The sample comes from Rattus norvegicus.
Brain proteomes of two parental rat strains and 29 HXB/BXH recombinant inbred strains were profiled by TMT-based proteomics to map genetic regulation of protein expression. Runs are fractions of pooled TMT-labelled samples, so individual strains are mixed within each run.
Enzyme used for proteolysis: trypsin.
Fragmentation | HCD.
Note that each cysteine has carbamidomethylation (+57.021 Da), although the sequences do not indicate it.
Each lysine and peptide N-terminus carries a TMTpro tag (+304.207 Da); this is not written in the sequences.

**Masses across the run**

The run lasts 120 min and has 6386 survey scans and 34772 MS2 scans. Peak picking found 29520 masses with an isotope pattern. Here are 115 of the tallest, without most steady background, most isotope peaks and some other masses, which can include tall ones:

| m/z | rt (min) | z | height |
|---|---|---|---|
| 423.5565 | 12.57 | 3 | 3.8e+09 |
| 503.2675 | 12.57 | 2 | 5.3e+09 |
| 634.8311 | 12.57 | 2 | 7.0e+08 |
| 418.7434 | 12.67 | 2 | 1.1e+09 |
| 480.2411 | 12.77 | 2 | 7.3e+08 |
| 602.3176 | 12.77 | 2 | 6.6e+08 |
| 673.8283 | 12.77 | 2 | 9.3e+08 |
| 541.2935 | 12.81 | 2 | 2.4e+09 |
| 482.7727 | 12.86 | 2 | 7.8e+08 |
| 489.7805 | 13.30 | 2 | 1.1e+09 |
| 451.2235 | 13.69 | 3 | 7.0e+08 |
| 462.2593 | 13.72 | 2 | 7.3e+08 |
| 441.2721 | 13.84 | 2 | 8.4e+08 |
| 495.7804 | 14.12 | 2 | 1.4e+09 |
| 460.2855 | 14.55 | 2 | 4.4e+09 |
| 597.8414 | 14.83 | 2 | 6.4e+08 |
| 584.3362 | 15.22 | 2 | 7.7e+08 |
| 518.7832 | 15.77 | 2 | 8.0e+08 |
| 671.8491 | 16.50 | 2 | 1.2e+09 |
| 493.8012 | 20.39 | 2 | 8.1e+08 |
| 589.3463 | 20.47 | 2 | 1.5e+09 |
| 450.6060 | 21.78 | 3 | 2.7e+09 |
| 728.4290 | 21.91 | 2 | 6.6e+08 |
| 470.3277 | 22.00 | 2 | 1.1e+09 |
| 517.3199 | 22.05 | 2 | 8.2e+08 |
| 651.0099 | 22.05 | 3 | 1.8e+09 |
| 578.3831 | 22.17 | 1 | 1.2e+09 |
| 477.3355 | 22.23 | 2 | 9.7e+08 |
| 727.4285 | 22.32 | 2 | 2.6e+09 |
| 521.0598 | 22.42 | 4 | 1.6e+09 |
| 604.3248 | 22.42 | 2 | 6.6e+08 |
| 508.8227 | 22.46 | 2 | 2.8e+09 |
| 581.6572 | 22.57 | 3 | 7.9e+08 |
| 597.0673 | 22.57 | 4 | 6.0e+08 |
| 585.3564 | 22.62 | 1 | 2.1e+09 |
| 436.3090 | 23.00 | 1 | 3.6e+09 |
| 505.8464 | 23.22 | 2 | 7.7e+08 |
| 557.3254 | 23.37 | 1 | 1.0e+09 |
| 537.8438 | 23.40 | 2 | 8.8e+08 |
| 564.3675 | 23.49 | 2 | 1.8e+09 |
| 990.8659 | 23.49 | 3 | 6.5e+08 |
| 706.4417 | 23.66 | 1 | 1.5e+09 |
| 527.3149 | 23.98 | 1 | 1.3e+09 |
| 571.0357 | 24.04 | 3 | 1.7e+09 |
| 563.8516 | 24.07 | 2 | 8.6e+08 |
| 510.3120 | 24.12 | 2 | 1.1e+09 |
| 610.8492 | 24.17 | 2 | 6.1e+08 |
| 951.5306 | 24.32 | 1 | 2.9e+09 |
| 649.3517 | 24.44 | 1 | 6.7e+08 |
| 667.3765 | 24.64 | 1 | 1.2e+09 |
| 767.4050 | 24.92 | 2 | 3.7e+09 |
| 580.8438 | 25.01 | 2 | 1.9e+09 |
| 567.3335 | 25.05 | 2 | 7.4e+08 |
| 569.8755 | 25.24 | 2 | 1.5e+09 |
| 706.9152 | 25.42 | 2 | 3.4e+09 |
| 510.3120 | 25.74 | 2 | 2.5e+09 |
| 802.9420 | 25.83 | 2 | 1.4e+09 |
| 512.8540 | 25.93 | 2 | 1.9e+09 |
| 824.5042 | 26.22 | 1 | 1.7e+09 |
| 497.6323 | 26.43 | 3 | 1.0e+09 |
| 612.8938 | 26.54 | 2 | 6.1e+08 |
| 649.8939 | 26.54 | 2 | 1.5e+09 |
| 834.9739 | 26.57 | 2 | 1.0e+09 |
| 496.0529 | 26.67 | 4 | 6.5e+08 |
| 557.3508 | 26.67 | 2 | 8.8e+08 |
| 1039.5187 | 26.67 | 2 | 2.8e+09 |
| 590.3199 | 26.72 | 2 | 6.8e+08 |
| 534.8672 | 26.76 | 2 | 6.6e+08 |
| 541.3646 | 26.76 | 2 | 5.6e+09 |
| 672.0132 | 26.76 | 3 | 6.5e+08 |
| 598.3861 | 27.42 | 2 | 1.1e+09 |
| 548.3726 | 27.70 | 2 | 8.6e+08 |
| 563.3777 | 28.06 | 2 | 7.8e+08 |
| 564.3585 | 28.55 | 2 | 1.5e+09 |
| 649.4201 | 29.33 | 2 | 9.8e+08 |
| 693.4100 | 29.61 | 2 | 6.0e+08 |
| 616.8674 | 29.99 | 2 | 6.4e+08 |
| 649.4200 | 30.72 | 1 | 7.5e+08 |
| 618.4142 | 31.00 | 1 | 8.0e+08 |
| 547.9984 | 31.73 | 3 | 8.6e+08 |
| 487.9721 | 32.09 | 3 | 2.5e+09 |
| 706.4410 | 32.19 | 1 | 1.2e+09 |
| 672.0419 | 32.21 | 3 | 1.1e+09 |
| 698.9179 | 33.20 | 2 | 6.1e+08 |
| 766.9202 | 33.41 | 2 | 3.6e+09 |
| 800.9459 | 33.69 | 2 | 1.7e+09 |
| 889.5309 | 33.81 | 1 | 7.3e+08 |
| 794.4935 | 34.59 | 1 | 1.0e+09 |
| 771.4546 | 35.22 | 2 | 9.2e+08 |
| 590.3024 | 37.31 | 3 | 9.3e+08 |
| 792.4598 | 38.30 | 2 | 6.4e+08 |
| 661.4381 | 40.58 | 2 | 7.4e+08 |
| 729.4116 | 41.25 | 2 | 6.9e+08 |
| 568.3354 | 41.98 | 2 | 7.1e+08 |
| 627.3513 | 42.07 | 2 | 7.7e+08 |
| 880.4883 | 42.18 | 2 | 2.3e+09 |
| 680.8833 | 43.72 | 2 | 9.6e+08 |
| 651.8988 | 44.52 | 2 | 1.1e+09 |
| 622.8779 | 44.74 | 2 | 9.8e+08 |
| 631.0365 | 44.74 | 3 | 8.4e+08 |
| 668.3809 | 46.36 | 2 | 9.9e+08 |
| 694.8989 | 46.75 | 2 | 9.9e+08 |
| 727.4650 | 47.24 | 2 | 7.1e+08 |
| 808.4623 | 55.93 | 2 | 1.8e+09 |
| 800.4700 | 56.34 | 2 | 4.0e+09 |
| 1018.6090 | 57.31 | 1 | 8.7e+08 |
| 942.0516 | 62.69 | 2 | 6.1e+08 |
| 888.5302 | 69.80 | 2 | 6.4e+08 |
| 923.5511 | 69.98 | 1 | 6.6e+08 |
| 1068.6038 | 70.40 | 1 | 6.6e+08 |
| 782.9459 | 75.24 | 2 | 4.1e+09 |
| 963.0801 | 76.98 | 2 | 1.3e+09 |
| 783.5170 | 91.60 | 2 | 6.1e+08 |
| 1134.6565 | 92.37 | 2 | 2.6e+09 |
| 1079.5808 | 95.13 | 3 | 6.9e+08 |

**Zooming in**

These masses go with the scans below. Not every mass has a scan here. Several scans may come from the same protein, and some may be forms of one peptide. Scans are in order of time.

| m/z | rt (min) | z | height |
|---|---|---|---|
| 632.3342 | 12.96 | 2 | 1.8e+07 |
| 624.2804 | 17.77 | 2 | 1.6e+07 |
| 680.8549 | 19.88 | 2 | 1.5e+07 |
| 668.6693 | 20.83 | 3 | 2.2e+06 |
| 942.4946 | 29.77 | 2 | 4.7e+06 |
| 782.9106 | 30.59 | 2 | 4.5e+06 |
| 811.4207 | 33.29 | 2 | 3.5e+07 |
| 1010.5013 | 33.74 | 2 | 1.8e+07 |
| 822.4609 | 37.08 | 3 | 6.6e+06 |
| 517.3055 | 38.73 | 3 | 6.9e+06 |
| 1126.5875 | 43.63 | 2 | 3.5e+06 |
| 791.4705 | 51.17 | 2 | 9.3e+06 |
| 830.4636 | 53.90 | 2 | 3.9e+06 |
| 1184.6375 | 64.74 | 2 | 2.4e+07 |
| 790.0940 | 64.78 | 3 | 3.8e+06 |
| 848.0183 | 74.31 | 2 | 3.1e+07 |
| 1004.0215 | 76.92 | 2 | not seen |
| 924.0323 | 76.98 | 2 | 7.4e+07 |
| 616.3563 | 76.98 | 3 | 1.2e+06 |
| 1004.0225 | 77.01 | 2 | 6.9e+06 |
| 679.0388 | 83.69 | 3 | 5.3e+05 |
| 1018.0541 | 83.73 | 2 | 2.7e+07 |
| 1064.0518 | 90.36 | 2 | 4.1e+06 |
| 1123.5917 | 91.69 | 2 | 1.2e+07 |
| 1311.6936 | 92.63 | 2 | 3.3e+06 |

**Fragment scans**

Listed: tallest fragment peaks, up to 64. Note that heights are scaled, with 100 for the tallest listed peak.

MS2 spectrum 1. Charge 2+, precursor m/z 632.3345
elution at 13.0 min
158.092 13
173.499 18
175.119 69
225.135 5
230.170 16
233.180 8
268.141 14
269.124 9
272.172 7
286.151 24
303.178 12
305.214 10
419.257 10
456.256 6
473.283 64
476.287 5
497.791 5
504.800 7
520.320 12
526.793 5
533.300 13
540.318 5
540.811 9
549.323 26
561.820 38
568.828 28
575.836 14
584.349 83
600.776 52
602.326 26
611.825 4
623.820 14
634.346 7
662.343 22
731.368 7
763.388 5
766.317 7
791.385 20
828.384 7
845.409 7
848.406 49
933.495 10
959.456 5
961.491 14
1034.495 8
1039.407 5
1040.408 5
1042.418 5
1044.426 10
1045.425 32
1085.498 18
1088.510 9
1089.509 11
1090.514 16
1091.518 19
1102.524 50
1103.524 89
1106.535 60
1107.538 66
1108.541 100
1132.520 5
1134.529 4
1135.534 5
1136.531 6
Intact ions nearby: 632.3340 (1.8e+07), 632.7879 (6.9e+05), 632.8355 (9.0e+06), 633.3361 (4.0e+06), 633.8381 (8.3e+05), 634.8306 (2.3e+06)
Annotated peaks: y1 = 175.119, y4 = 473.283, b5 = 848.406, y5 = 602.326, y2-NH3 = 286.151, b3 = 662.343, b4 = 791.385, parent-NH3^2+ = 623.820, b6 = 961.491, b2 = 533.300, y1-NH3 = 158.092, y2 = 303.178, intact tag = 305.214, a6 = 933.495, b1 = 419.257, y6 = 731.368, y7 = 845.409, y7-NH3 = 828.384, a3 = 634.346, y4-NH3 = 456.256, a4 = 763.388
Candidate sequences: {"NNEEGIQR": "99%"}

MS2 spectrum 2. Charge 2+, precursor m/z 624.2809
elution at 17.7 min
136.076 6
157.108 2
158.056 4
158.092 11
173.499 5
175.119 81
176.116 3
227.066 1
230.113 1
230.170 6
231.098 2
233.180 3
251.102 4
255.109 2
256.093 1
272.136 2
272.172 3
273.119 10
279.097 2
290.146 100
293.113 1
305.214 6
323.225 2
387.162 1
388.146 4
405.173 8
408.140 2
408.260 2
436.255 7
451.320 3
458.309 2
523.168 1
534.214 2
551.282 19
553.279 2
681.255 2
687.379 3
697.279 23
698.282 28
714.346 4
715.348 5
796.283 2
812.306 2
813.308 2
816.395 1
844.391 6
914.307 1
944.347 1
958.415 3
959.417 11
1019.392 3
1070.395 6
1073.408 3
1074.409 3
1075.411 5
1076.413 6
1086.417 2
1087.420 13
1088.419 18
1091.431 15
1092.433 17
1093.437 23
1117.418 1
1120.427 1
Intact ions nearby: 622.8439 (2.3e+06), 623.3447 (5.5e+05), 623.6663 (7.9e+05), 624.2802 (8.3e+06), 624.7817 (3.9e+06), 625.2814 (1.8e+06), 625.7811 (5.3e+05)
Annotated peaks: y2 = 290.146, y1 = 175.119, y5 = 697.279, b2 = 551.282, y1-NH3 = 158.092, y2-NH3 = 273.119, y3 = 405.173, b1 = 436.255, imm Y = 136.076, intact tag = 305.214, y3-NH3 = 388.146, b3 = 714.346, int DY-CO = 251.102, b5 = 958.415, int DYE = 408.140, y2-H2O = 272.136, a1 = 408.260, y6 = 812.306, y1-H2O = 157.108, int DY = 279.097, y4 = 534.214, int YE = 293.113, y3-H2O = 387.162, int DYED = 523.168
Candidate sequences: {"MDYEDDR": "99%"}

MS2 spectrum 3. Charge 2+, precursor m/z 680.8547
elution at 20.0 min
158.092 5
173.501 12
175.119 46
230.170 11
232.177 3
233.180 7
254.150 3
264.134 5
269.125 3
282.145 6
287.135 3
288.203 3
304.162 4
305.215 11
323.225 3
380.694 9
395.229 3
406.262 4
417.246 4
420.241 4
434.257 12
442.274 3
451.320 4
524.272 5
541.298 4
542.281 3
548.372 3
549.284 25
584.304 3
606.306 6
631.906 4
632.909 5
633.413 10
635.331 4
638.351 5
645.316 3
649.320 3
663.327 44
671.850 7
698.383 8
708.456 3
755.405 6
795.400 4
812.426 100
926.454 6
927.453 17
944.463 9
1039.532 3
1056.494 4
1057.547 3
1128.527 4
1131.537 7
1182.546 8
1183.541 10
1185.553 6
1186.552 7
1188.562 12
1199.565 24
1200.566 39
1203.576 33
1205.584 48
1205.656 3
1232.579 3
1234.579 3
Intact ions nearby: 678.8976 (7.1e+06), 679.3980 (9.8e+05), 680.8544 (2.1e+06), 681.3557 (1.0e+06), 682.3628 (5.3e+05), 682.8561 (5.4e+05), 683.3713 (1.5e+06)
Annotated peaks: y8 = 812.426, y1 = 175.119, b4 = 663.327, b2 = 549.284, y9 = 927.453, b1 = 434.257, intact tag = 305.215, b7 = 944.463, y6 = 698.383, parent-H2O^2+ = 671.850, y7 = 755.405, b7-H2O = 926.454, b3 = 606.306, int PPS = 282.145, int PPSLE = 524.272, y1-NH3 = 158.092, int PPS-H2O = 264.134, a4 = 635.331, a1 = 406.262, y2 = 304.162, y3 = 417.246, y8-NH3 = 795.400, int PPSL = 395.229, b8 = 1057.547, b8-H2O = 1039.532, b4-H2O = 645.316, y2-NH3 = 287.135, y5-NH3 = 584.304
Candidate sequences: {"EDGGPPSLER": "99%"}

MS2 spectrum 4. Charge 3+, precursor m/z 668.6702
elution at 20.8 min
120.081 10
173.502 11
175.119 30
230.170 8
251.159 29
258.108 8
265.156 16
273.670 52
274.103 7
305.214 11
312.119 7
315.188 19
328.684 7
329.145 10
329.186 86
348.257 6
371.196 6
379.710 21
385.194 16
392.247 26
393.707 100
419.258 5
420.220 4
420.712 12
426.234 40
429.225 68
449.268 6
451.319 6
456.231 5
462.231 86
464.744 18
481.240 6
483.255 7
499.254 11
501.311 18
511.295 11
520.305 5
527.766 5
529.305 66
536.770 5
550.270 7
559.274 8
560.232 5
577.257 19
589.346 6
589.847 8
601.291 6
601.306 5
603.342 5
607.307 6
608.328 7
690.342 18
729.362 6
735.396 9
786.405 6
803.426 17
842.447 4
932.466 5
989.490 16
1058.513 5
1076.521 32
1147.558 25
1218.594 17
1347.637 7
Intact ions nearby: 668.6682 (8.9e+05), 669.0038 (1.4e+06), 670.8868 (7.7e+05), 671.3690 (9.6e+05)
Annotated peaks: b4^2+ = 393.707, b3^2+ = 329.186, y4 = 462.231, b5^2+ = 429.225, b2 = 529.305, y10 = 1076.521, y1 = 175.119, b1 = 392.247, y11 = 1147.558, y5 = 577.257, y6 = 690.342, b6^2+ = 464.744, a2 = 501.311, y7 = 803.426, y12 = 1218.594, b4-NH3^2+ = 385.194, y9 = 989.490, b2^2+ = 265.156, b5-NH3^2+ = 420.712, b7-H2O^2+ = 499.254, intact tag = 305.214, b2-H2O = 511.295, int QEA = 329.145, int QE = 258.108, int SGE = 274.103, y13 = 1347.637, b4 = 786.405, b9^2+ = 601.291, y10-H2O = 1058.513, b8-H2O^2+ = 527.766, b6-NH3^2+ = 456.231, b8^2+ = 536.770, y8 = 932.466, y5-NH3 = 560.232, b5-H2O^2+ = 420.220
Candidate sequences: {"SHQEAASGELLDGTER": "99%"}

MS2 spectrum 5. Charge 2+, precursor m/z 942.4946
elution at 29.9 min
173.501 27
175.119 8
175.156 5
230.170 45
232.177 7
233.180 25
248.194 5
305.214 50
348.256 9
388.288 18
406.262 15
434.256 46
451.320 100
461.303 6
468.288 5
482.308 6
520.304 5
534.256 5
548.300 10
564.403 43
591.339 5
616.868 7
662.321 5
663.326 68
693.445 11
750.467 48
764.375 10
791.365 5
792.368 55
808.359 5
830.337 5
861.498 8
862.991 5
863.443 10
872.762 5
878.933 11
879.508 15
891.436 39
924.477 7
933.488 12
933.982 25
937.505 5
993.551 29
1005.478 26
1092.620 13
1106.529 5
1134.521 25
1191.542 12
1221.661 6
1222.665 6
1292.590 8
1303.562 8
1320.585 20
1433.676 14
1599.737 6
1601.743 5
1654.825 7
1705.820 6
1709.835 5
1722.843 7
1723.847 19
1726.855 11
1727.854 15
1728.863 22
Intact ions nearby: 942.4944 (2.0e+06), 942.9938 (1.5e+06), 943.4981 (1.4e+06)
Annotated peaks: y1 = 451.320, b3 = 663.326, b4 = 792.368, intact tag = 305.214, y4 = 750.467, b1 = 434.256, y2 = 564.403, b5 = 891.436, y6 = 993.551, b6 = 1005.478, parent-NH3^2+ = 933.982, b7 = 1134.521, b9 = 1320.585, a1 = 406.262, y5 = 879.508, b10 = 1433.676, y7 = 1092.620, b8 = 1191.542, parent-H2O^2+ = 933.488, y3 = 693.445, a4 = 764.375, b2 = 548.300, a5 = 863.443, y5-H2O = 861.498, b9-NH3 = 1303.562, a9 = 1292.590, y8 iso1 = 1222.665, y8 = 1221.661, a2 = 520.304, a7 = 1106.529
Candidate sequences: {"ENDEVNEGELK": "99%"}

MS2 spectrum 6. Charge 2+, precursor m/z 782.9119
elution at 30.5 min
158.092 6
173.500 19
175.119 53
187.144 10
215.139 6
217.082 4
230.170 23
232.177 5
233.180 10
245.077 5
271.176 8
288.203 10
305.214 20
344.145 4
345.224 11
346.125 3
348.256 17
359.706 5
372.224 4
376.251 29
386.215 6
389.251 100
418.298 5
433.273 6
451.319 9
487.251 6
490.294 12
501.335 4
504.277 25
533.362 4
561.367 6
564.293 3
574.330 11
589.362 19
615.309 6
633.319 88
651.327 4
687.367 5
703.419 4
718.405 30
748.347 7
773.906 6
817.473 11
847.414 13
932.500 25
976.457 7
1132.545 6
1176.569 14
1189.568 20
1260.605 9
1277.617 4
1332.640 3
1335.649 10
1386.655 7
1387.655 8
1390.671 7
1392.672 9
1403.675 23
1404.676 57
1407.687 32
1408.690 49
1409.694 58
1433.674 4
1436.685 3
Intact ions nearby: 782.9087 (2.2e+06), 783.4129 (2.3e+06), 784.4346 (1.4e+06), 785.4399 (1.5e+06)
Annotated peaks: y3 = 389.251, y5 = 633.319, y1 = 175.119, b5 = 718.405, b1 = 376.251, b7 = 932.500, y4 = 504.277, intact tag = 305.214, y11 = 1189.568, b4 = 589.362, a1 = 348.256, b9 = 1176.569, y7 = 847.414, b3 = 490.294, b6 = 817.473, y2 = 288.203, int TI-CO = 187.144, y2-NH3 = 271.176, y6 = 748.347, y8 = 976.457, y10 = 1132.545, a4 = 561.367, b2 = 433.273, y1-NH3 = 158.092, y4-NH3 = 487.251, int TI = 215.139, parent-H2O^2+ = 773.906, y5-H2O = 615.309, int DE = 245.077, y3-NH3 = 372.224, int DT = 217.082, b10 = 1277.617, int EVD = 344.145, int EDT = 346.125
Candidate sequences: {"AGGVEVDEDTIR": "99%"}

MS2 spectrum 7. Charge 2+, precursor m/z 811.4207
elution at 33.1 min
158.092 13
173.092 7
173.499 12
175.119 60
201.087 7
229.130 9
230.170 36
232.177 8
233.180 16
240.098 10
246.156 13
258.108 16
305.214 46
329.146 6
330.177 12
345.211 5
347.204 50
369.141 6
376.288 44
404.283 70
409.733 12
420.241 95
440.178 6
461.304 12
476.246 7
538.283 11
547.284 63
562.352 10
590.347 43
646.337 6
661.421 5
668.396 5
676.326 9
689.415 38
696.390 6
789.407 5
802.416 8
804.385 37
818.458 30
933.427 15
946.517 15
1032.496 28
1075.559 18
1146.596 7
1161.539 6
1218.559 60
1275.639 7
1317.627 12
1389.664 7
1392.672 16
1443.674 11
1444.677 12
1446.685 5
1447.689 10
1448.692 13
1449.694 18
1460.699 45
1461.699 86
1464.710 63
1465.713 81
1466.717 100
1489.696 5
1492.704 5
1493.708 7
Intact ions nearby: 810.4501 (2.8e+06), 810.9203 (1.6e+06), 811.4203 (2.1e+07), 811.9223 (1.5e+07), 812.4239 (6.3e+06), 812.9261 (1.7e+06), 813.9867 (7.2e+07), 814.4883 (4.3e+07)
Annotated peaks: b1 = 404.283, y5 = 547.284, y11 = 1218.559, y1 = 175.119, y3 = 347.204, intact tag = 305.214, a1 = 376.288, b3 = 590.347, b4 = 689.415, y7 = 804.385, b5 = 818.458, y9 = 1032.496, b7 = 1075.559, int EQ = 258.108, y8 = 933.427, b6 = 946.517, y2 = 246.156, y1-NH3 = 158.092, b2 = 461.304, y3-NH3 = 330.177, a3 = 562.352, int EQ-H2O = 240.098, y6 = 676.326, y2-NH3 = 229.130, parent-H2O^2+ = 802.416, b8 = 1146.596, int TA = 173.092, y4 = 476.246, b9 = 1275.639, int EA = 201.087, y10 = 1161.539, int QEA = 329.146, a4 = 661.421
Candidate sequences: {"VGEVEQEAETAR": "99%"}

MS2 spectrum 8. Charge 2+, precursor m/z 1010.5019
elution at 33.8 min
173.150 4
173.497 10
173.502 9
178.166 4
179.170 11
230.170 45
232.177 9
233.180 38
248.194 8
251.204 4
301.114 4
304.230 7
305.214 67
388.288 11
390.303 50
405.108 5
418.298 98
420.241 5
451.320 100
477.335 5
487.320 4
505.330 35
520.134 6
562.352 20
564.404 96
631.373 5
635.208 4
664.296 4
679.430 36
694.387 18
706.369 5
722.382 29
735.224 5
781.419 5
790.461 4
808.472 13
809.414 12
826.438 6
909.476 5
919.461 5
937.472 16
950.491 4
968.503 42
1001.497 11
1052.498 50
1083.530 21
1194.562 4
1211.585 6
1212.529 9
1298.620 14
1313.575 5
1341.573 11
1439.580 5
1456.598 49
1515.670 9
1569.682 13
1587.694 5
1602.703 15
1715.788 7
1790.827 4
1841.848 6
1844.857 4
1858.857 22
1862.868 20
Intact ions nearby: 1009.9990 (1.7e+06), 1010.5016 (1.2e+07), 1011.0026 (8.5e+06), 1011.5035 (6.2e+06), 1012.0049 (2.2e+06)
Annotated peaks: y1 = 451.320, b1 = 418.298, y2 = 564.404, intact tag = 305.214, b7 = 1052.498, a1 = 390.303, b10 = 1456.598, y5 = 968.503, y3 = 679.430, b2 = 505.330, b4 = 722.382, y6 = 1083.530, b3 = 562.352, a4 = 694.387, b6 = 937.472, y11 = 1602.703, y8 = 1298.620, b11 = 1569.682, y4 = 808.472, b5 = 809.414, parent-H2O^2+ = 1001.497, b9 = 1341.573, y10 = 1515.670, b8 = 1212.529, y7 = 1211.585, int DCED = 520.134, a5 = 781.419, a9 = 1313.575, int DCE = 405.108, a2 = 477.335, b10-NH3 = 1439.580, a6 = 909.476, b6-H2O = 919.461, y4-H2O = 790.461, y7-NH3 = 1194.562, y5-H2O = 950.491, b2-H2O = 487.320
Candidate sequences: {"LSGCSQDCEDLK": "99%"}

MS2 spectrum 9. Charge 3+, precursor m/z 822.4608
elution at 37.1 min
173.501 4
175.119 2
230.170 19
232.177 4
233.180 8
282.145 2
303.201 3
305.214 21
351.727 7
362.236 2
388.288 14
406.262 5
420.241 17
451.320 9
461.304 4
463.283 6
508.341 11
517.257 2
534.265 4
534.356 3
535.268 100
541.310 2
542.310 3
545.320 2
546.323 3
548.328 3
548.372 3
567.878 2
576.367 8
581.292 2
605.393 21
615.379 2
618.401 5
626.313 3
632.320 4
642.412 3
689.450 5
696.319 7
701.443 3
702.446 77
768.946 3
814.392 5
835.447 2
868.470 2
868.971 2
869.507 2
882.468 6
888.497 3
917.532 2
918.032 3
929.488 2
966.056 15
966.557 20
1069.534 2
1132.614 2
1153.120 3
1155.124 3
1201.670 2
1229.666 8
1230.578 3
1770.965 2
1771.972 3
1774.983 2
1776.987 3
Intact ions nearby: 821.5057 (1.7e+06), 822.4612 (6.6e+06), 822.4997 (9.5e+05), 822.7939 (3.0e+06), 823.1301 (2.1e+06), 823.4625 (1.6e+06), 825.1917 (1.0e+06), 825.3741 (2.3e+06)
Annotated peaks: b2 = 535.268, y4 = 702.446, y3 = 605.393, intact tag = 305.214, y13^2+ iso1 = 966.557, b1 = 420.241, y13^2+ = 966.056, y2 = 508.341, y1 = 451.320, y4^2+ = 351.727, b11^2+ = 882.468, y6^2+ = 618.401, b3 = 632.320, int TK = 534.356, y3^2+ = 303.201, b9 = 1230.578, y9^2+ = 768.946, y12^2+ iso1 = 918.032, int PPSLGE = 581.292, b2-H2O = 517.257, b6 = 929.488, y5^2+ = 567.878, int PPS = 282.145, y12^2+ = 917.532
Candidate sequences: {"DDPPSLGEDTKPPGK": "99%"}

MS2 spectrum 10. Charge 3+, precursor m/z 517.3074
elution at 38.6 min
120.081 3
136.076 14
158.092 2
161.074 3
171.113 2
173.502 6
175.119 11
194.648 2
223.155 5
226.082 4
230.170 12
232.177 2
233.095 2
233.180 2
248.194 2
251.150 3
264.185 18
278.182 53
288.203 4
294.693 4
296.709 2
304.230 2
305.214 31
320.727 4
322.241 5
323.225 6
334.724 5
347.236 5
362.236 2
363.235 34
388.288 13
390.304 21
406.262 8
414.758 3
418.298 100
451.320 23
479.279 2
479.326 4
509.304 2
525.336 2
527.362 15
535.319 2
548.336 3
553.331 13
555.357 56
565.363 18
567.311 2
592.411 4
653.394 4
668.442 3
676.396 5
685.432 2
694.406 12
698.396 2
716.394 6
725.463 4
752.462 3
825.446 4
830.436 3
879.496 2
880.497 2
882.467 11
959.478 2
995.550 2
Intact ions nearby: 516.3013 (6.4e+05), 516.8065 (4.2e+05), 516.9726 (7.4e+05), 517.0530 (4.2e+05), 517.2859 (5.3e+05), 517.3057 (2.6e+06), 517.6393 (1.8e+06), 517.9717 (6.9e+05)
Annotated peaks: b1 = 418.298, b2 = 555.357, b2^2+ = 278.182, b4^2+ = 363.235, intact tag = 305.214, y1 = 451.320, a1 = 390.304, y2 = 565.363, a2 = 527.362, y3 = 694.406, y5 = 882.467, int HI-CO = 223.155, y3-H2O = 676.396, b3^2+ = 334.724, y4 = 825.446, b4 = 725.463, b3 = 668.442, int HI = 251.150, y2-NH3 = 548.336, y6 = 995.550, int IG = 171.113
Candidate sequences: {"LHIGMENK": "99%"}

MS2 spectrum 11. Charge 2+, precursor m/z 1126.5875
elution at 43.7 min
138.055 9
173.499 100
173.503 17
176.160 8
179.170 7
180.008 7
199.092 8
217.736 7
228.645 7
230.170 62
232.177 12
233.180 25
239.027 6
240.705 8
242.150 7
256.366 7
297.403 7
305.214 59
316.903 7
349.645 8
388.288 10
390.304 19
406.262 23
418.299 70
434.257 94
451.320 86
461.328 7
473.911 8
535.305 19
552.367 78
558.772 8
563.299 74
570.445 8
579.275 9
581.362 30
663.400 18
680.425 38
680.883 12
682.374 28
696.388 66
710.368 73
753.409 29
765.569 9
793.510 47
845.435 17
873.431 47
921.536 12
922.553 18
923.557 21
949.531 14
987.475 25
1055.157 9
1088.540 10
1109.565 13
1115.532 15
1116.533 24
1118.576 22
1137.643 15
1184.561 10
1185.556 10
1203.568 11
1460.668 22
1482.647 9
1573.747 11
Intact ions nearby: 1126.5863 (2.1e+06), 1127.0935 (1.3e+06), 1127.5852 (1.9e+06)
Annotated peaks: b1 = 434.257, y1 = 451.320, y2 = 552.367, b2 = 563.299, b3 = 710.368, intact tag = 305.214, y4 = 793.510, b4 = 873.431, y3 = 680.425, a3 = 682.374, b5 = 987.475, a1 = 406.262, y5 iso1 = 923.557, a2 = 535.305, y3-NH3 = 663.400, y5 = 922.553, y11^2+ = 845.435, y7 = 1137.643, b6 = 1115.532, b7-H2O iso1 = 1185.556, b7-H2O = 1184.561, int LQ = 242.150
Candidate sequences: {"EEFYNQSQELQTK": "99%"}

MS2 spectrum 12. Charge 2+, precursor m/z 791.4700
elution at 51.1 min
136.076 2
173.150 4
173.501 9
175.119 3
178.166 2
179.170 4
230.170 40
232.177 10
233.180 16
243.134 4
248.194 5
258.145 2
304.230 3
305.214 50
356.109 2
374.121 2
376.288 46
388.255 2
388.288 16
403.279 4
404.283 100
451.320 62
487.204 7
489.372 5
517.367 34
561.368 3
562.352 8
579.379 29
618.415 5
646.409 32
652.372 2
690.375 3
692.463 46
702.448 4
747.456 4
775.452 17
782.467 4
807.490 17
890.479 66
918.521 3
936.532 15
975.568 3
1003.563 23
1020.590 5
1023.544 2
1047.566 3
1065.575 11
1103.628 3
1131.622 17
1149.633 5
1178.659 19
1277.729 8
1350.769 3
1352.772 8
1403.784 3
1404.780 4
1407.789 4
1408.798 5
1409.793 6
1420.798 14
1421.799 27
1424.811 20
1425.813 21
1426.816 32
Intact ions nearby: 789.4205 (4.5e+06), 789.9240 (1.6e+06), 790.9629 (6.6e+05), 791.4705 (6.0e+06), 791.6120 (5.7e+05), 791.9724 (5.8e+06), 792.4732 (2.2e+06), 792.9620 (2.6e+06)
Annotated peaks: b1 = 404.283, b5 = 890.479, y1 = 451.320, intact tag = 305.214, a1 = 376.288, y3 = 692.463, b2 = 517.367, b3 = 646.409, y2 = 579.379, b6 = 1003.563, y7 = 1178.659, b7 = 1131.622, b4 = 775.452, y4 = 807.490, y5 = 936.532, y6 = 1065.575, y2-NH3 = 562.352, int LEED = 487.204, a2 = 489.372, a3 = 618.415, a4 = 747.456, parent-H2O^2+ = 782.467, int LE = 243.134, a7 = 1103.628, a6 = 975.568, y2-H2O = 561.368, y5-H2O = 918.521, y6-H2O = 1047.566, int EED-H2O = 356.109, int EED = 374.121
Candidate sequences: {"VLEEDLQK": "99%"}

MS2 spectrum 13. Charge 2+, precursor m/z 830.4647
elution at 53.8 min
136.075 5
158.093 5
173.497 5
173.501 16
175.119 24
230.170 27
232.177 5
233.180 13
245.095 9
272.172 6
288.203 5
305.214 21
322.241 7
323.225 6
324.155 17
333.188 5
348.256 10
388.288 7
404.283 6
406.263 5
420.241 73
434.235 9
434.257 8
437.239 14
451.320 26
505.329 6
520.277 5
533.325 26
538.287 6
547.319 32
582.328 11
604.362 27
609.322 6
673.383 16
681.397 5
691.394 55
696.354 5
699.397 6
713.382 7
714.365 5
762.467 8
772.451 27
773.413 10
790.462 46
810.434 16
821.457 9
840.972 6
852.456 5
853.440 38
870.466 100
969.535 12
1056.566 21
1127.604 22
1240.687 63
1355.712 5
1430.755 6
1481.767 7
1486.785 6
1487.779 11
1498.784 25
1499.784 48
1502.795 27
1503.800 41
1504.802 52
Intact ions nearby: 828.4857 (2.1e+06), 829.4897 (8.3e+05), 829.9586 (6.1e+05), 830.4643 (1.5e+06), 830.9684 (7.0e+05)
Annotated peaks: y8 = 870.466, b1 = 420.241, y12 = 1240.687, b4 = 691.394, b5 = 790.462, y8-NH3 = 853.440, y5 = 547.319, b5-H2O = 772.451, b3 = 604.362, b2 = 533.325, y1 = 175.119, y11 = 1127.604, intact tag = 305.214, y10 = 1056.566, int PPE = 324.155, b4-H2O = 673.383, int PPEL = 437.239, y9 = 969.535, y7 = 773.413, y4 = 434.235, parent-H2O^2+ = 821.457, a5 = 762.467, a2 = 505.329, int PPELTA = 609.322, int PPELT = 538.287, y1-NH3 = 158.093, y10-NH3^2+ = 520.277, y3 = 333.188, y8-H2O = 852.456
Candidate sequences: {"DLASVPPELTASR": "99%"}

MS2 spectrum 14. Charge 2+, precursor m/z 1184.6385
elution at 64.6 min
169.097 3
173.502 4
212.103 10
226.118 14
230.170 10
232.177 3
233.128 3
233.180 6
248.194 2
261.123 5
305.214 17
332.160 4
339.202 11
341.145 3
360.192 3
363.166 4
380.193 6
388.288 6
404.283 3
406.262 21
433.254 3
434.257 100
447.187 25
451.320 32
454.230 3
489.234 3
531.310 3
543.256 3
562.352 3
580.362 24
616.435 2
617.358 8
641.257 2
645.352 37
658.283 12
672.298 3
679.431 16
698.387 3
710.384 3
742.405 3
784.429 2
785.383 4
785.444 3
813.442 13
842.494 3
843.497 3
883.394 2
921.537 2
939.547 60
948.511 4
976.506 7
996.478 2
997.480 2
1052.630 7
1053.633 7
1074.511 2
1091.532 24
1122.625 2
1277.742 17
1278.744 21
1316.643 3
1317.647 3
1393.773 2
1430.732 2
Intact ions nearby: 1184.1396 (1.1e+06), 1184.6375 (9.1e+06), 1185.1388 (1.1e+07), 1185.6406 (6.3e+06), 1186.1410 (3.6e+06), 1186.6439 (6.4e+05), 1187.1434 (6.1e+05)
Annotated peaks: b1 = 434.257, y5 = 939.547, b3 = 645.352, y1 = 451.320, int PAYD = 447.187, y2 = 580.362, b7 = 1091.532, y8 iso1 = 1278.744, a1 = 406.262, y8 = 1277.742, intact tag = 305.214, y3 = 679.431, int PQ = 226.118, b5 = 813.442, int PNPAYD = 658.283, int PQL = 339.202, int PN = 212.103, a3 = 617.358, b6 = 976.506, y6 iso1 = 1053.633, y6 = 1052.630, int PNPA = 380.193, int PY = 261.123, int PAY = 332.160, a6 = 948.511, int PA = 169.097, int DPQ = 341.145, y2-H2O = 562.352, b4 = 742.405, a5 = 785.444, int PAYDPQ = 672.298, int PYV = 360.192, int PYVE = 489.234, y4 iso1 = 843.497, y4 = 842.494, int DPQL = 454.230, int PNPAY = 543.256, b9 iso1 = 1317.647, int PY-CO = 233.128, b9 = 1316.643, int PQLPYV = 698.387, b2 = 531.310, y5-H2O = 921.537, b7-NH3 = 1074.511
Candidate sequences: {"EPNPAYDPQLPYVEK": "99%"}

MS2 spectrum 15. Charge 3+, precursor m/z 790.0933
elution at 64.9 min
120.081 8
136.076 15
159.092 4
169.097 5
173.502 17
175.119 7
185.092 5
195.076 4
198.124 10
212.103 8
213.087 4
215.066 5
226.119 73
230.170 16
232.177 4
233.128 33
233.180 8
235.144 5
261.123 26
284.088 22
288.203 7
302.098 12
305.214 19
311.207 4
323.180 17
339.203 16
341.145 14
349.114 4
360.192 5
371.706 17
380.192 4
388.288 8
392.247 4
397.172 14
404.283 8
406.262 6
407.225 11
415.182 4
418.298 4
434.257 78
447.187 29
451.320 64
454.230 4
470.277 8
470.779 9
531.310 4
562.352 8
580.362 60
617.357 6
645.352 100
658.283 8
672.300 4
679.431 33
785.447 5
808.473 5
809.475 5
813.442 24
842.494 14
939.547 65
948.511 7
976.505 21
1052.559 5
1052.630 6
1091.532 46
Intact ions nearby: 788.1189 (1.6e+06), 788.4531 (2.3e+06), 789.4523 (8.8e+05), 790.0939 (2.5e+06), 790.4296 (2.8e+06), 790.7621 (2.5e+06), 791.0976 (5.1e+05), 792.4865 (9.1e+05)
Same neutral mass as scan 14, in a different charge state and at about the same time. The peaks in common include scan 14's b6, b7, y1, y2, y3, y4, y5 and y6.
Annotated peaks: b3 = 645.352, b1 = 434.257, int PQ = 226.119, y5 = 939.547, y1 = 451.320, y2 = 580.362, b7 = 1091.532, int PY-CO = 233.128, y3 = 679.431, int PAYD = 447.187, int PY = 261.123, b5 = 813.442, b6 = 976.505, intact tag = 305.214, int PQL = 339.203, imm Y = 136.076, y4 = 842.494, int DPQ = 341.145, int PQ-CO = 198.124, y5^2+ iso1 = 470.779, int PN = 212.103, y2-H2O = 562.352, y5^2+ = 470.277, int PNPAYD = 658.283, a6 = 948.511, a1 = 406.262, a3 = 617.357, y6 = 1052.630, int DP-CO = 185.092, a5 = 785.447, int PYV = 360.192, int PA = 169.097, int DP = 213.087, int DPQL = 454.230, b2 = 531.310, int PAYDPQ = 672.300, int PNPA = 380.192
Candidate sequences: {"EPNPAYDPQLPYVEK": "99%"}

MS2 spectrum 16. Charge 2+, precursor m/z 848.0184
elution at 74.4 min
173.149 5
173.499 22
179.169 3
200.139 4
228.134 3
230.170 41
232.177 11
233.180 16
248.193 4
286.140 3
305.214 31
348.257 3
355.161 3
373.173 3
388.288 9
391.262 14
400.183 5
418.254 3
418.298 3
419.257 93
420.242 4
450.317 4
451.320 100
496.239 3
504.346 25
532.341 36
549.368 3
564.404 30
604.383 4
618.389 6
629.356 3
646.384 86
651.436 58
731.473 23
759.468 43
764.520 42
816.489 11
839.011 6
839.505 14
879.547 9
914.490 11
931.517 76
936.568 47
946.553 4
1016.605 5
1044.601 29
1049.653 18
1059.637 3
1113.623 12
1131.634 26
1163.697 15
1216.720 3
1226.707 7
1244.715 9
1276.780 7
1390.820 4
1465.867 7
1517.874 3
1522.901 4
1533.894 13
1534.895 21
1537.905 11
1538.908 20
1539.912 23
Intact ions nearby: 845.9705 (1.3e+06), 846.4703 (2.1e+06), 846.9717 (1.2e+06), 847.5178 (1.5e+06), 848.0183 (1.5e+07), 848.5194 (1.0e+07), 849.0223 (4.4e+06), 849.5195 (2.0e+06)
Annotated peaks: y1 = 451.320, b1 = 419.257, b3 = 646.384, b6 = 931.517, y3 = 651.436, y6 = 936.568, b4 = 759.468, y4 = 764.520, b2 = 532.341, intact tag = 305.214, y2 = 564.404, b7 = 1044.601, b8 = 1131.634, a2 = 504.346, a4 = 731.473, y7 = 1049.653, y8 = 1163.697, a1 = 391.262, parent-NH3^2+ = 839.505, b8-H2O = 1113.623, b5 = 816.489, b6-NH3 = 914.490, y5 = 879.547, b9 = 1244.715, y9 = 1276.780, b9-H2O = 1226.707, a3 = 618.389, parent-H2O^2+ = 839.011, a7 = 1016.605, int NIGD = 400.183, int IN-CO = 200.139, int GDIS = 373.173, b3-NH3 = 629.356, int IN = 228.134, int IGD = 286.140, a9 = 1216.720
Candidate sequences: {"NINIGDISIK": "99%"}

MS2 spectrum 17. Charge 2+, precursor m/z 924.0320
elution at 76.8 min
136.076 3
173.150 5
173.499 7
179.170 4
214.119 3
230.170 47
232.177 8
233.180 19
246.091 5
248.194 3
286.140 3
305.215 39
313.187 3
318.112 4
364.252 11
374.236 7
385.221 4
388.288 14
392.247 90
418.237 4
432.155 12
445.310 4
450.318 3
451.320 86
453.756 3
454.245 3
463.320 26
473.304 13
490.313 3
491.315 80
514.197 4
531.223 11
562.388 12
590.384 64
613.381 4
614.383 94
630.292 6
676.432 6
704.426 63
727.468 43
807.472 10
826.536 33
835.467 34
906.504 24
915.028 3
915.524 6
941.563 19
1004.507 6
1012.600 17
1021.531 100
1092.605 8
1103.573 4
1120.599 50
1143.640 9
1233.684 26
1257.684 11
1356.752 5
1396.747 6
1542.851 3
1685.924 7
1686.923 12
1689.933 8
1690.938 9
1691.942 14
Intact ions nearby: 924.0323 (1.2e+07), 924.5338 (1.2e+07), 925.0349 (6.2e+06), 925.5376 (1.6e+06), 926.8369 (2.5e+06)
Annotated peaks: b7 = 1021.531, y2 = 614.383, b1 = 392.247, y1 = 451.320, b2 = 491.315, b3 = 590.384, b4 = 704.426, b8 = 1120.599, y3 = 727.468, intact tag = 305.215, b5 = 835.467, y4 = 826.536, b9 = 1233.684, a2 = 463.320, b6 = 906.504, y5 = 941.563, y6 = 1012.600, b2-H2O = 473.304, int NMAD = 432.155, a3 = 562.388, a1 = 364.252, y8 = 1257.684, a5 = 807.472, y7 = 1143.640, a8 = 1092.605, b10 = 1396.747, parent-NH3^2+ = 915.524, a4 = 676.432, b7-NH3 = 1004.507, y9 = 1356.752, int NM = 246.091, int MAD = 318.112, b8-NH3 = 1103.573, parent-H2O^2+ = 915.028, int VN = 214.119, int VVN = 313.187, int ADV = 286.140, imm Y = 136.076
Candidate sequences: {"SVVNMADVIYK": "99%"}

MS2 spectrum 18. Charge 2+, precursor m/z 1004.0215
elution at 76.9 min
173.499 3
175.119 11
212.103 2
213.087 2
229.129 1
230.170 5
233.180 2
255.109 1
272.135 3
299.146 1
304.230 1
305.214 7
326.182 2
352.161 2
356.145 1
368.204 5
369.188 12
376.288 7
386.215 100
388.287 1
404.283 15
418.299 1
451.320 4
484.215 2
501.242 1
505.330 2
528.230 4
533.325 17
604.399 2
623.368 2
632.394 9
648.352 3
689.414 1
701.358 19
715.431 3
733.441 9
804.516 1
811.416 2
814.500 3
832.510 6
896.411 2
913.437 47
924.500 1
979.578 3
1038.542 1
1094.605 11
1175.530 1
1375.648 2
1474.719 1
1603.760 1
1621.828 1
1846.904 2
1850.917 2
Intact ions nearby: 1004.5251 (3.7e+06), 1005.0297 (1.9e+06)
Annotated peaks: y3 = 386.215, y8 = 913.437, y6 = 701.358, b2 = 533.325, b1 = 404.283, y3-NH3 = 369.188, b7 = 1094.605, y1 = 175.119, b3 = 632.394, b4 = 733.441, intact tag = 305.214, a1 = 376.288, b5 = 832.510, y3-H2O = 368.204, int PDSLD = 528.230, b6 = 979.578, b4-H2O = 715.431, y2-NH3 = 272.135, b5-H2O = 814.500, int PN = 212.103, a3 = 604.399, a2 = 505.330, y12 = 1375.648, y8-NH3 = 896.411, y4-NH3 = 484.215, int DP = 213.087, a5 = 804.516, y14 = 1603.760, y4 = 501.242, y13 = 1474.719, b12 = 1621.828, y10 = 1175.530
Candidate sequences: {"VEVTVFDPDSLDPNR": "99%"}

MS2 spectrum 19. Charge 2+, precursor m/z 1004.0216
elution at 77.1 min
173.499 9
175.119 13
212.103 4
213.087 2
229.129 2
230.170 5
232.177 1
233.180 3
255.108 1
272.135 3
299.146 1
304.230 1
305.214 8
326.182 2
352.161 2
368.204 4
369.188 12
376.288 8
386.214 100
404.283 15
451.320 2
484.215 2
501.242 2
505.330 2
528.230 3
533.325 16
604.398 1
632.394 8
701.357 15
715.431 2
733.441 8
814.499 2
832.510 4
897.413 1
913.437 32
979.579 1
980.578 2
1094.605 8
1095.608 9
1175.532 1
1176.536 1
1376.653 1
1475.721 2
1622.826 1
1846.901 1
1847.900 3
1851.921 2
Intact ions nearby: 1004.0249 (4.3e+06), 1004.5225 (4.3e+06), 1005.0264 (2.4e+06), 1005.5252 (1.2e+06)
Same precursor as scan 18 and at about the same time. The peaks in common include scan 18's b6, b7, y1, y3, y4, y6, y8 and y10.
Annotated peaks: y3 = 386.214, y8 = 913.437, b2 = 533.325, b1 = 404.283, y6 = 701.357, y1 = 175.119, y3-NH3 = 369.188, b7 iso1 = 1095.608, b4 = 733.441, intact tag = 305.214, a1 = 376.288, b7 = 1094.605, b3 = 632.394, y3-H2O = 368.204, int PN = 212.103, b5 = 832.510, int PDSLD = 528.230, y2-NH3 = 272.135, b4-H2O = 715.431, b5-H2O = 814.499, a2 = 505.330, y4-NH3 = 484.215, b6 iso1 = 980.578, y4 = 501.242, int DP = 213.087, b6 = 979.579, y10 iso1 = 1176.536, a3 = 604.398, y10 = 1175.532
Candidate sequences: {"VEVTVFDPDSLDPNR": "99%"}

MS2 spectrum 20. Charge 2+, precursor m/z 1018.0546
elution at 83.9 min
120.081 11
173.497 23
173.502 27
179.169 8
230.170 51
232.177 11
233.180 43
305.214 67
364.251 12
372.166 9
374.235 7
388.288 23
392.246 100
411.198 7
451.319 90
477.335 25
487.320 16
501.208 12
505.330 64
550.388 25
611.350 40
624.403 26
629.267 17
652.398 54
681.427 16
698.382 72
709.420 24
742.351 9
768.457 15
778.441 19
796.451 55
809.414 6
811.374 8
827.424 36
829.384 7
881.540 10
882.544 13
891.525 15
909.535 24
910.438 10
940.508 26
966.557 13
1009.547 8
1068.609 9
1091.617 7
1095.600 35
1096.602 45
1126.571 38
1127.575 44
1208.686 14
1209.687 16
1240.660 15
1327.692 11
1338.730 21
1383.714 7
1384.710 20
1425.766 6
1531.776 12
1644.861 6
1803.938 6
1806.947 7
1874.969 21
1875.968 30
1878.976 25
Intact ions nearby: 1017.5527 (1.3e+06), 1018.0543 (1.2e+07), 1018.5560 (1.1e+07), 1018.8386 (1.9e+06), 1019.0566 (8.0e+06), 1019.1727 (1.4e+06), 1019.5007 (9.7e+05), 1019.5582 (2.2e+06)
Annotated peaks: b1 = 392.246, y1 = 451.319, y3 = 698.382, intact tag = 305.214, b2 = 505.330, b5 = 796.451, b3 = 652.398, b8 iso1 = 1096.602, y7 iso1 = 1127.575, y2 = 611.350, y7 = 1126.571, y4 = 827.424, b8 = 1095.600, a3 = 624.403, y5 = 940.508, a2 = 477.335, b6 = 909.535, b4 = 709.420, b5-H2O = 778.441, b2-H2O = 487.320, a4 = 681.427, b9 iso1 = 1209.687, b6-H2O = 891.525, a5 = 768.457, b9 = 1208.686, b7 = 966.557, a1 = 364.251, imm F = 120.081, a6 = 881.540, parent-NH3^2+ = 1009.547, y10 = 1383.714, y4-H2O = 809.414
Candidate sequences: {"SLFGSIGEIESCK": "99%"}

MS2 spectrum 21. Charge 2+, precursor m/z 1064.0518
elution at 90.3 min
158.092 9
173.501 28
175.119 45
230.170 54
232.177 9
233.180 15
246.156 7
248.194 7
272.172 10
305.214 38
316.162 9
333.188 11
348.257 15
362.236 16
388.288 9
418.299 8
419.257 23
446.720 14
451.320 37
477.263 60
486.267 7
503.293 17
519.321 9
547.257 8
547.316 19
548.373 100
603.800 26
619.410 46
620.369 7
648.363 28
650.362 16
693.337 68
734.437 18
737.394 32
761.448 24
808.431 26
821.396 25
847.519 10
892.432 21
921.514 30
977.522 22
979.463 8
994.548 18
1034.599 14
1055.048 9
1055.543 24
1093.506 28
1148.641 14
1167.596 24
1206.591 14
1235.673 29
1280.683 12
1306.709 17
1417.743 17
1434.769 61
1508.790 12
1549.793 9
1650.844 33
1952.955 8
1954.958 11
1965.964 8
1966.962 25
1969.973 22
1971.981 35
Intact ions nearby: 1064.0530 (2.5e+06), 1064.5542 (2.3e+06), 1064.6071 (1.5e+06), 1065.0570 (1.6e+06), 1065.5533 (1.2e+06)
Annotated peaks: b4 = 693.337, y14 = 1434.769, b2 = 477.263, y1 = 175.119, intact tag = 305.214, y16 = 1650.844, y7 = 737.394, y9 = 921.514, y12 = 1235.673, b8 = 1093.506, y8 = 808.431, b5 = 821.396, parent-NH3^2+ = 1055.543, b6 = 892.432, y5 = 503.293, y13 = 1306.709, y14-NH3 = 1417.743, b1 = 362.236, y6 = 650.362, y11 = 1148.641, y10 = 1034.599, b9 = 1206.591, y3 = 333.188, y15 = 1549.793, parent-H2O^2+ = 1055.048, y3-NH3 = 316.162, y1-NH3 = 158.092, b7 = 979.463, y2 = 246.156, y5-NH3 = 486.267
Candidate sequences: {"GDTDQASNILASFGLSAR": "99%"}

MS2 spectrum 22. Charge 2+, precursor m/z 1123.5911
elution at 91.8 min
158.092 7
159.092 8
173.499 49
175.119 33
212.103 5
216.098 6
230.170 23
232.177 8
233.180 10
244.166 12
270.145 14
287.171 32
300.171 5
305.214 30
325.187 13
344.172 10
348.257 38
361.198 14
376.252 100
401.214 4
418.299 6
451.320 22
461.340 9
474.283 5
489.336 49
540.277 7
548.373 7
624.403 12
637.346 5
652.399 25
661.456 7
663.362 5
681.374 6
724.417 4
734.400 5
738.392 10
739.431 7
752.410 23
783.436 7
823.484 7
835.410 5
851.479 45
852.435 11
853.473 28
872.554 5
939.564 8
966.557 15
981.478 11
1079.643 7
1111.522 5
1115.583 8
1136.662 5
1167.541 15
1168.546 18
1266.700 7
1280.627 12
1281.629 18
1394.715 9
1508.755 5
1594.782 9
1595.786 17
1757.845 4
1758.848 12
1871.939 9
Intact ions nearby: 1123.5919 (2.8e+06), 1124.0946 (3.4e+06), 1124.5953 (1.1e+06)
Annotated peaks: b1 = 376.252, b2 = 489.336, a1 = 348.257, y1 = 175.119, intact tag = 305.214, b5 = 853.473, b3 = 652.399, y9 iso1 = 1168.546, y10 iso1 = 1281.629, y9 = 1167.541, b6 = 966.557, y2 = 361.198, y10 = 1280.627, a3 = 624.403, y7 = 981.478, y6 = 852.435, y2-NH3 = 344.172, y5 = 738.392, a2 = 461.340, y13 = 1594.782, imm W = 159.092, b7 = 1079.643, b4 = 739.431, y1-NH3 = 158.092, int NT = 216.098, y3 = 474.283, y4 = 637.346, int LW = 300.171, b8 = 1136.662, y6-NH3 = 835.410, y14 = 1757.845
Candidate sequences: {"ALYSNILGEENTYLWR": "99%"}

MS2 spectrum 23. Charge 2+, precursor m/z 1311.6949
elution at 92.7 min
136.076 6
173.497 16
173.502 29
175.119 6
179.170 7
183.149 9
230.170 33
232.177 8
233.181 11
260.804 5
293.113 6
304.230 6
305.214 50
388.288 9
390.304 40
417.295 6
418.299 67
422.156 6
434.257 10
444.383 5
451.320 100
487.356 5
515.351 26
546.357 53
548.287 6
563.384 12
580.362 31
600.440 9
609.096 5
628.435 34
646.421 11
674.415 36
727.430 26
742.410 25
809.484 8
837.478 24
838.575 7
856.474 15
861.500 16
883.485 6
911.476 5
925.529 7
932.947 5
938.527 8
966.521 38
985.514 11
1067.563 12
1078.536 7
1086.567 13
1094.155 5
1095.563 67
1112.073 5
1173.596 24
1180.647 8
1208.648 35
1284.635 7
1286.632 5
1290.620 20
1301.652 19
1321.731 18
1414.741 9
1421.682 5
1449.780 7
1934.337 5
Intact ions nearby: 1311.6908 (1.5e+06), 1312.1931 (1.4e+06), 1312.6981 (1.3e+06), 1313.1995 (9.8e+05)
Annotated peaks: y1 = 451.320, b6 = 1095.563, b1 = 418.299, b2 = 546.357, intact tag = 305.214, a1 = 390.304, b5 = 966.521, b3 = 674.415, b7 = 1208.648, y2 = 580.362, y3 = 727.430, b4 = 837.478, y7 = 1173.596, y8 = 1301.652, b8 = 1321.731, y4 = 856.474, y6 = 1086.567, a6 = 1067.563, y5 = 985.514, a3 = 646.421, y9 = 1414.741, a4 = 809.484, a5 = 938.527, a7 = 1180.647, b9 = 1449.780, b6-NH3 = 1078.536, y8-NH3 = 1284.635, int YE = 293.113, imm Y = 136.076, int YEE = 422.156
Candidate sequences: {"LQQYEEIIQSTEEFEK": "99%"}

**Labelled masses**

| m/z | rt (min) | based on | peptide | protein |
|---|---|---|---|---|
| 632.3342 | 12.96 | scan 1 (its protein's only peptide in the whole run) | NNEEGIQR | Grik3 (rests on one peptide) |
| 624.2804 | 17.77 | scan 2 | MDYEDDR | Matr3 |
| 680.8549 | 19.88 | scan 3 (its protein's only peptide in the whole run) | EDGGPPSLER | Inf2 (rests on one peptide) |
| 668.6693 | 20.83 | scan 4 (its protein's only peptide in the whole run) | SHQEAASGELLDGTER | Mepce (rests on one peptide) |
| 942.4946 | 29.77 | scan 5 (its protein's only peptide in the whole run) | ENDEVNEGELK | Trpc3 (rests on one peptide) |
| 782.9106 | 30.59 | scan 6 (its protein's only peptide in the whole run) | AGGVEVDEDTIR | Hs6st1 (rests on one peptide) |
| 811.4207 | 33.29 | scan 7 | VGEVEQEAETAR | Ppfia2 |
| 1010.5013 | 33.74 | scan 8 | LSGCSQDCEDLK | Lrp1 |
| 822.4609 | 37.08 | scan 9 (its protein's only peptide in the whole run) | DDPPSLGEDTKPPGK | Cnst (rests on one peptide) |
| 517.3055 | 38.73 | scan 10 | LHIGMENK | Myo5a |
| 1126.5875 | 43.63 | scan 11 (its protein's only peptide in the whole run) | EEFYNQSQELQTK | Tsc1 (rests on one peptide) |
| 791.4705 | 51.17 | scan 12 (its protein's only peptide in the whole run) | VLEEDLQK | Nudt18 (rests on one peptide) |
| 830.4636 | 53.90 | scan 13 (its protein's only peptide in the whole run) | DLASVPPELTASR | Dvl3 (rests on one peptide) |
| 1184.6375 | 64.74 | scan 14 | EPNPAYDPQLPYVEK | Tjp1 |
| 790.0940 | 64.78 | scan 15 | EPNPAYDPQLPYVEK | Tjp1 |
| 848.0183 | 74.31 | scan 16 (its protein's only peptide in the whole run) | NINIGDISIK | Ap3s1 (rests on one peptide) |
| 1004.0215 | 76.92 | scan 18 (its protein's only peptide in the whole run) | VEVTVFDPDSLDPNR | Ergic3 (rests on one peptide) |
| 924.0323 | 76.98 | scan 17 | SVVNMADVIYK | Adam22 |
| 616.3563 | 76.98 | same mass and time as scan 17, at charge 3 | SVVNMADVIYK | Adam22 |
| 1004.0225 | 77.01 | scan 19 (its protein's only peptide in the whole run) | VEVTVFDPDSLDPNR | Ergic3 (rests on one peptide) |
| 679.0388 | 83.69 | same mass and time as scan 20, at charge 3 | SLFGSIGEIESCK | Elavl2 (or a close relative) |
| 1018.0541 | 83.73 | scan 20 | SLFGSIGEIESCK | Elavl2 (or a close relative) |
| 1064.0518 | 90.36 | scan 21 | GDTDQASNILASFGLSAR | Matr3 |
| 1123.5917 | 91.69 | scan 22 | ALYSNILGEENTYLWR | Slc25a3 |
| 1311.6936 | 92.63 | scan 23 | LQQYEEIIQSTEEFEK | Zw10 |

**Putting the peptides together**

- Scans 2 and 21: 2 peptides of Matrin-3 (Matr3, P43244). These scans cover residues 103-120 and 217-223 of its 845 residues.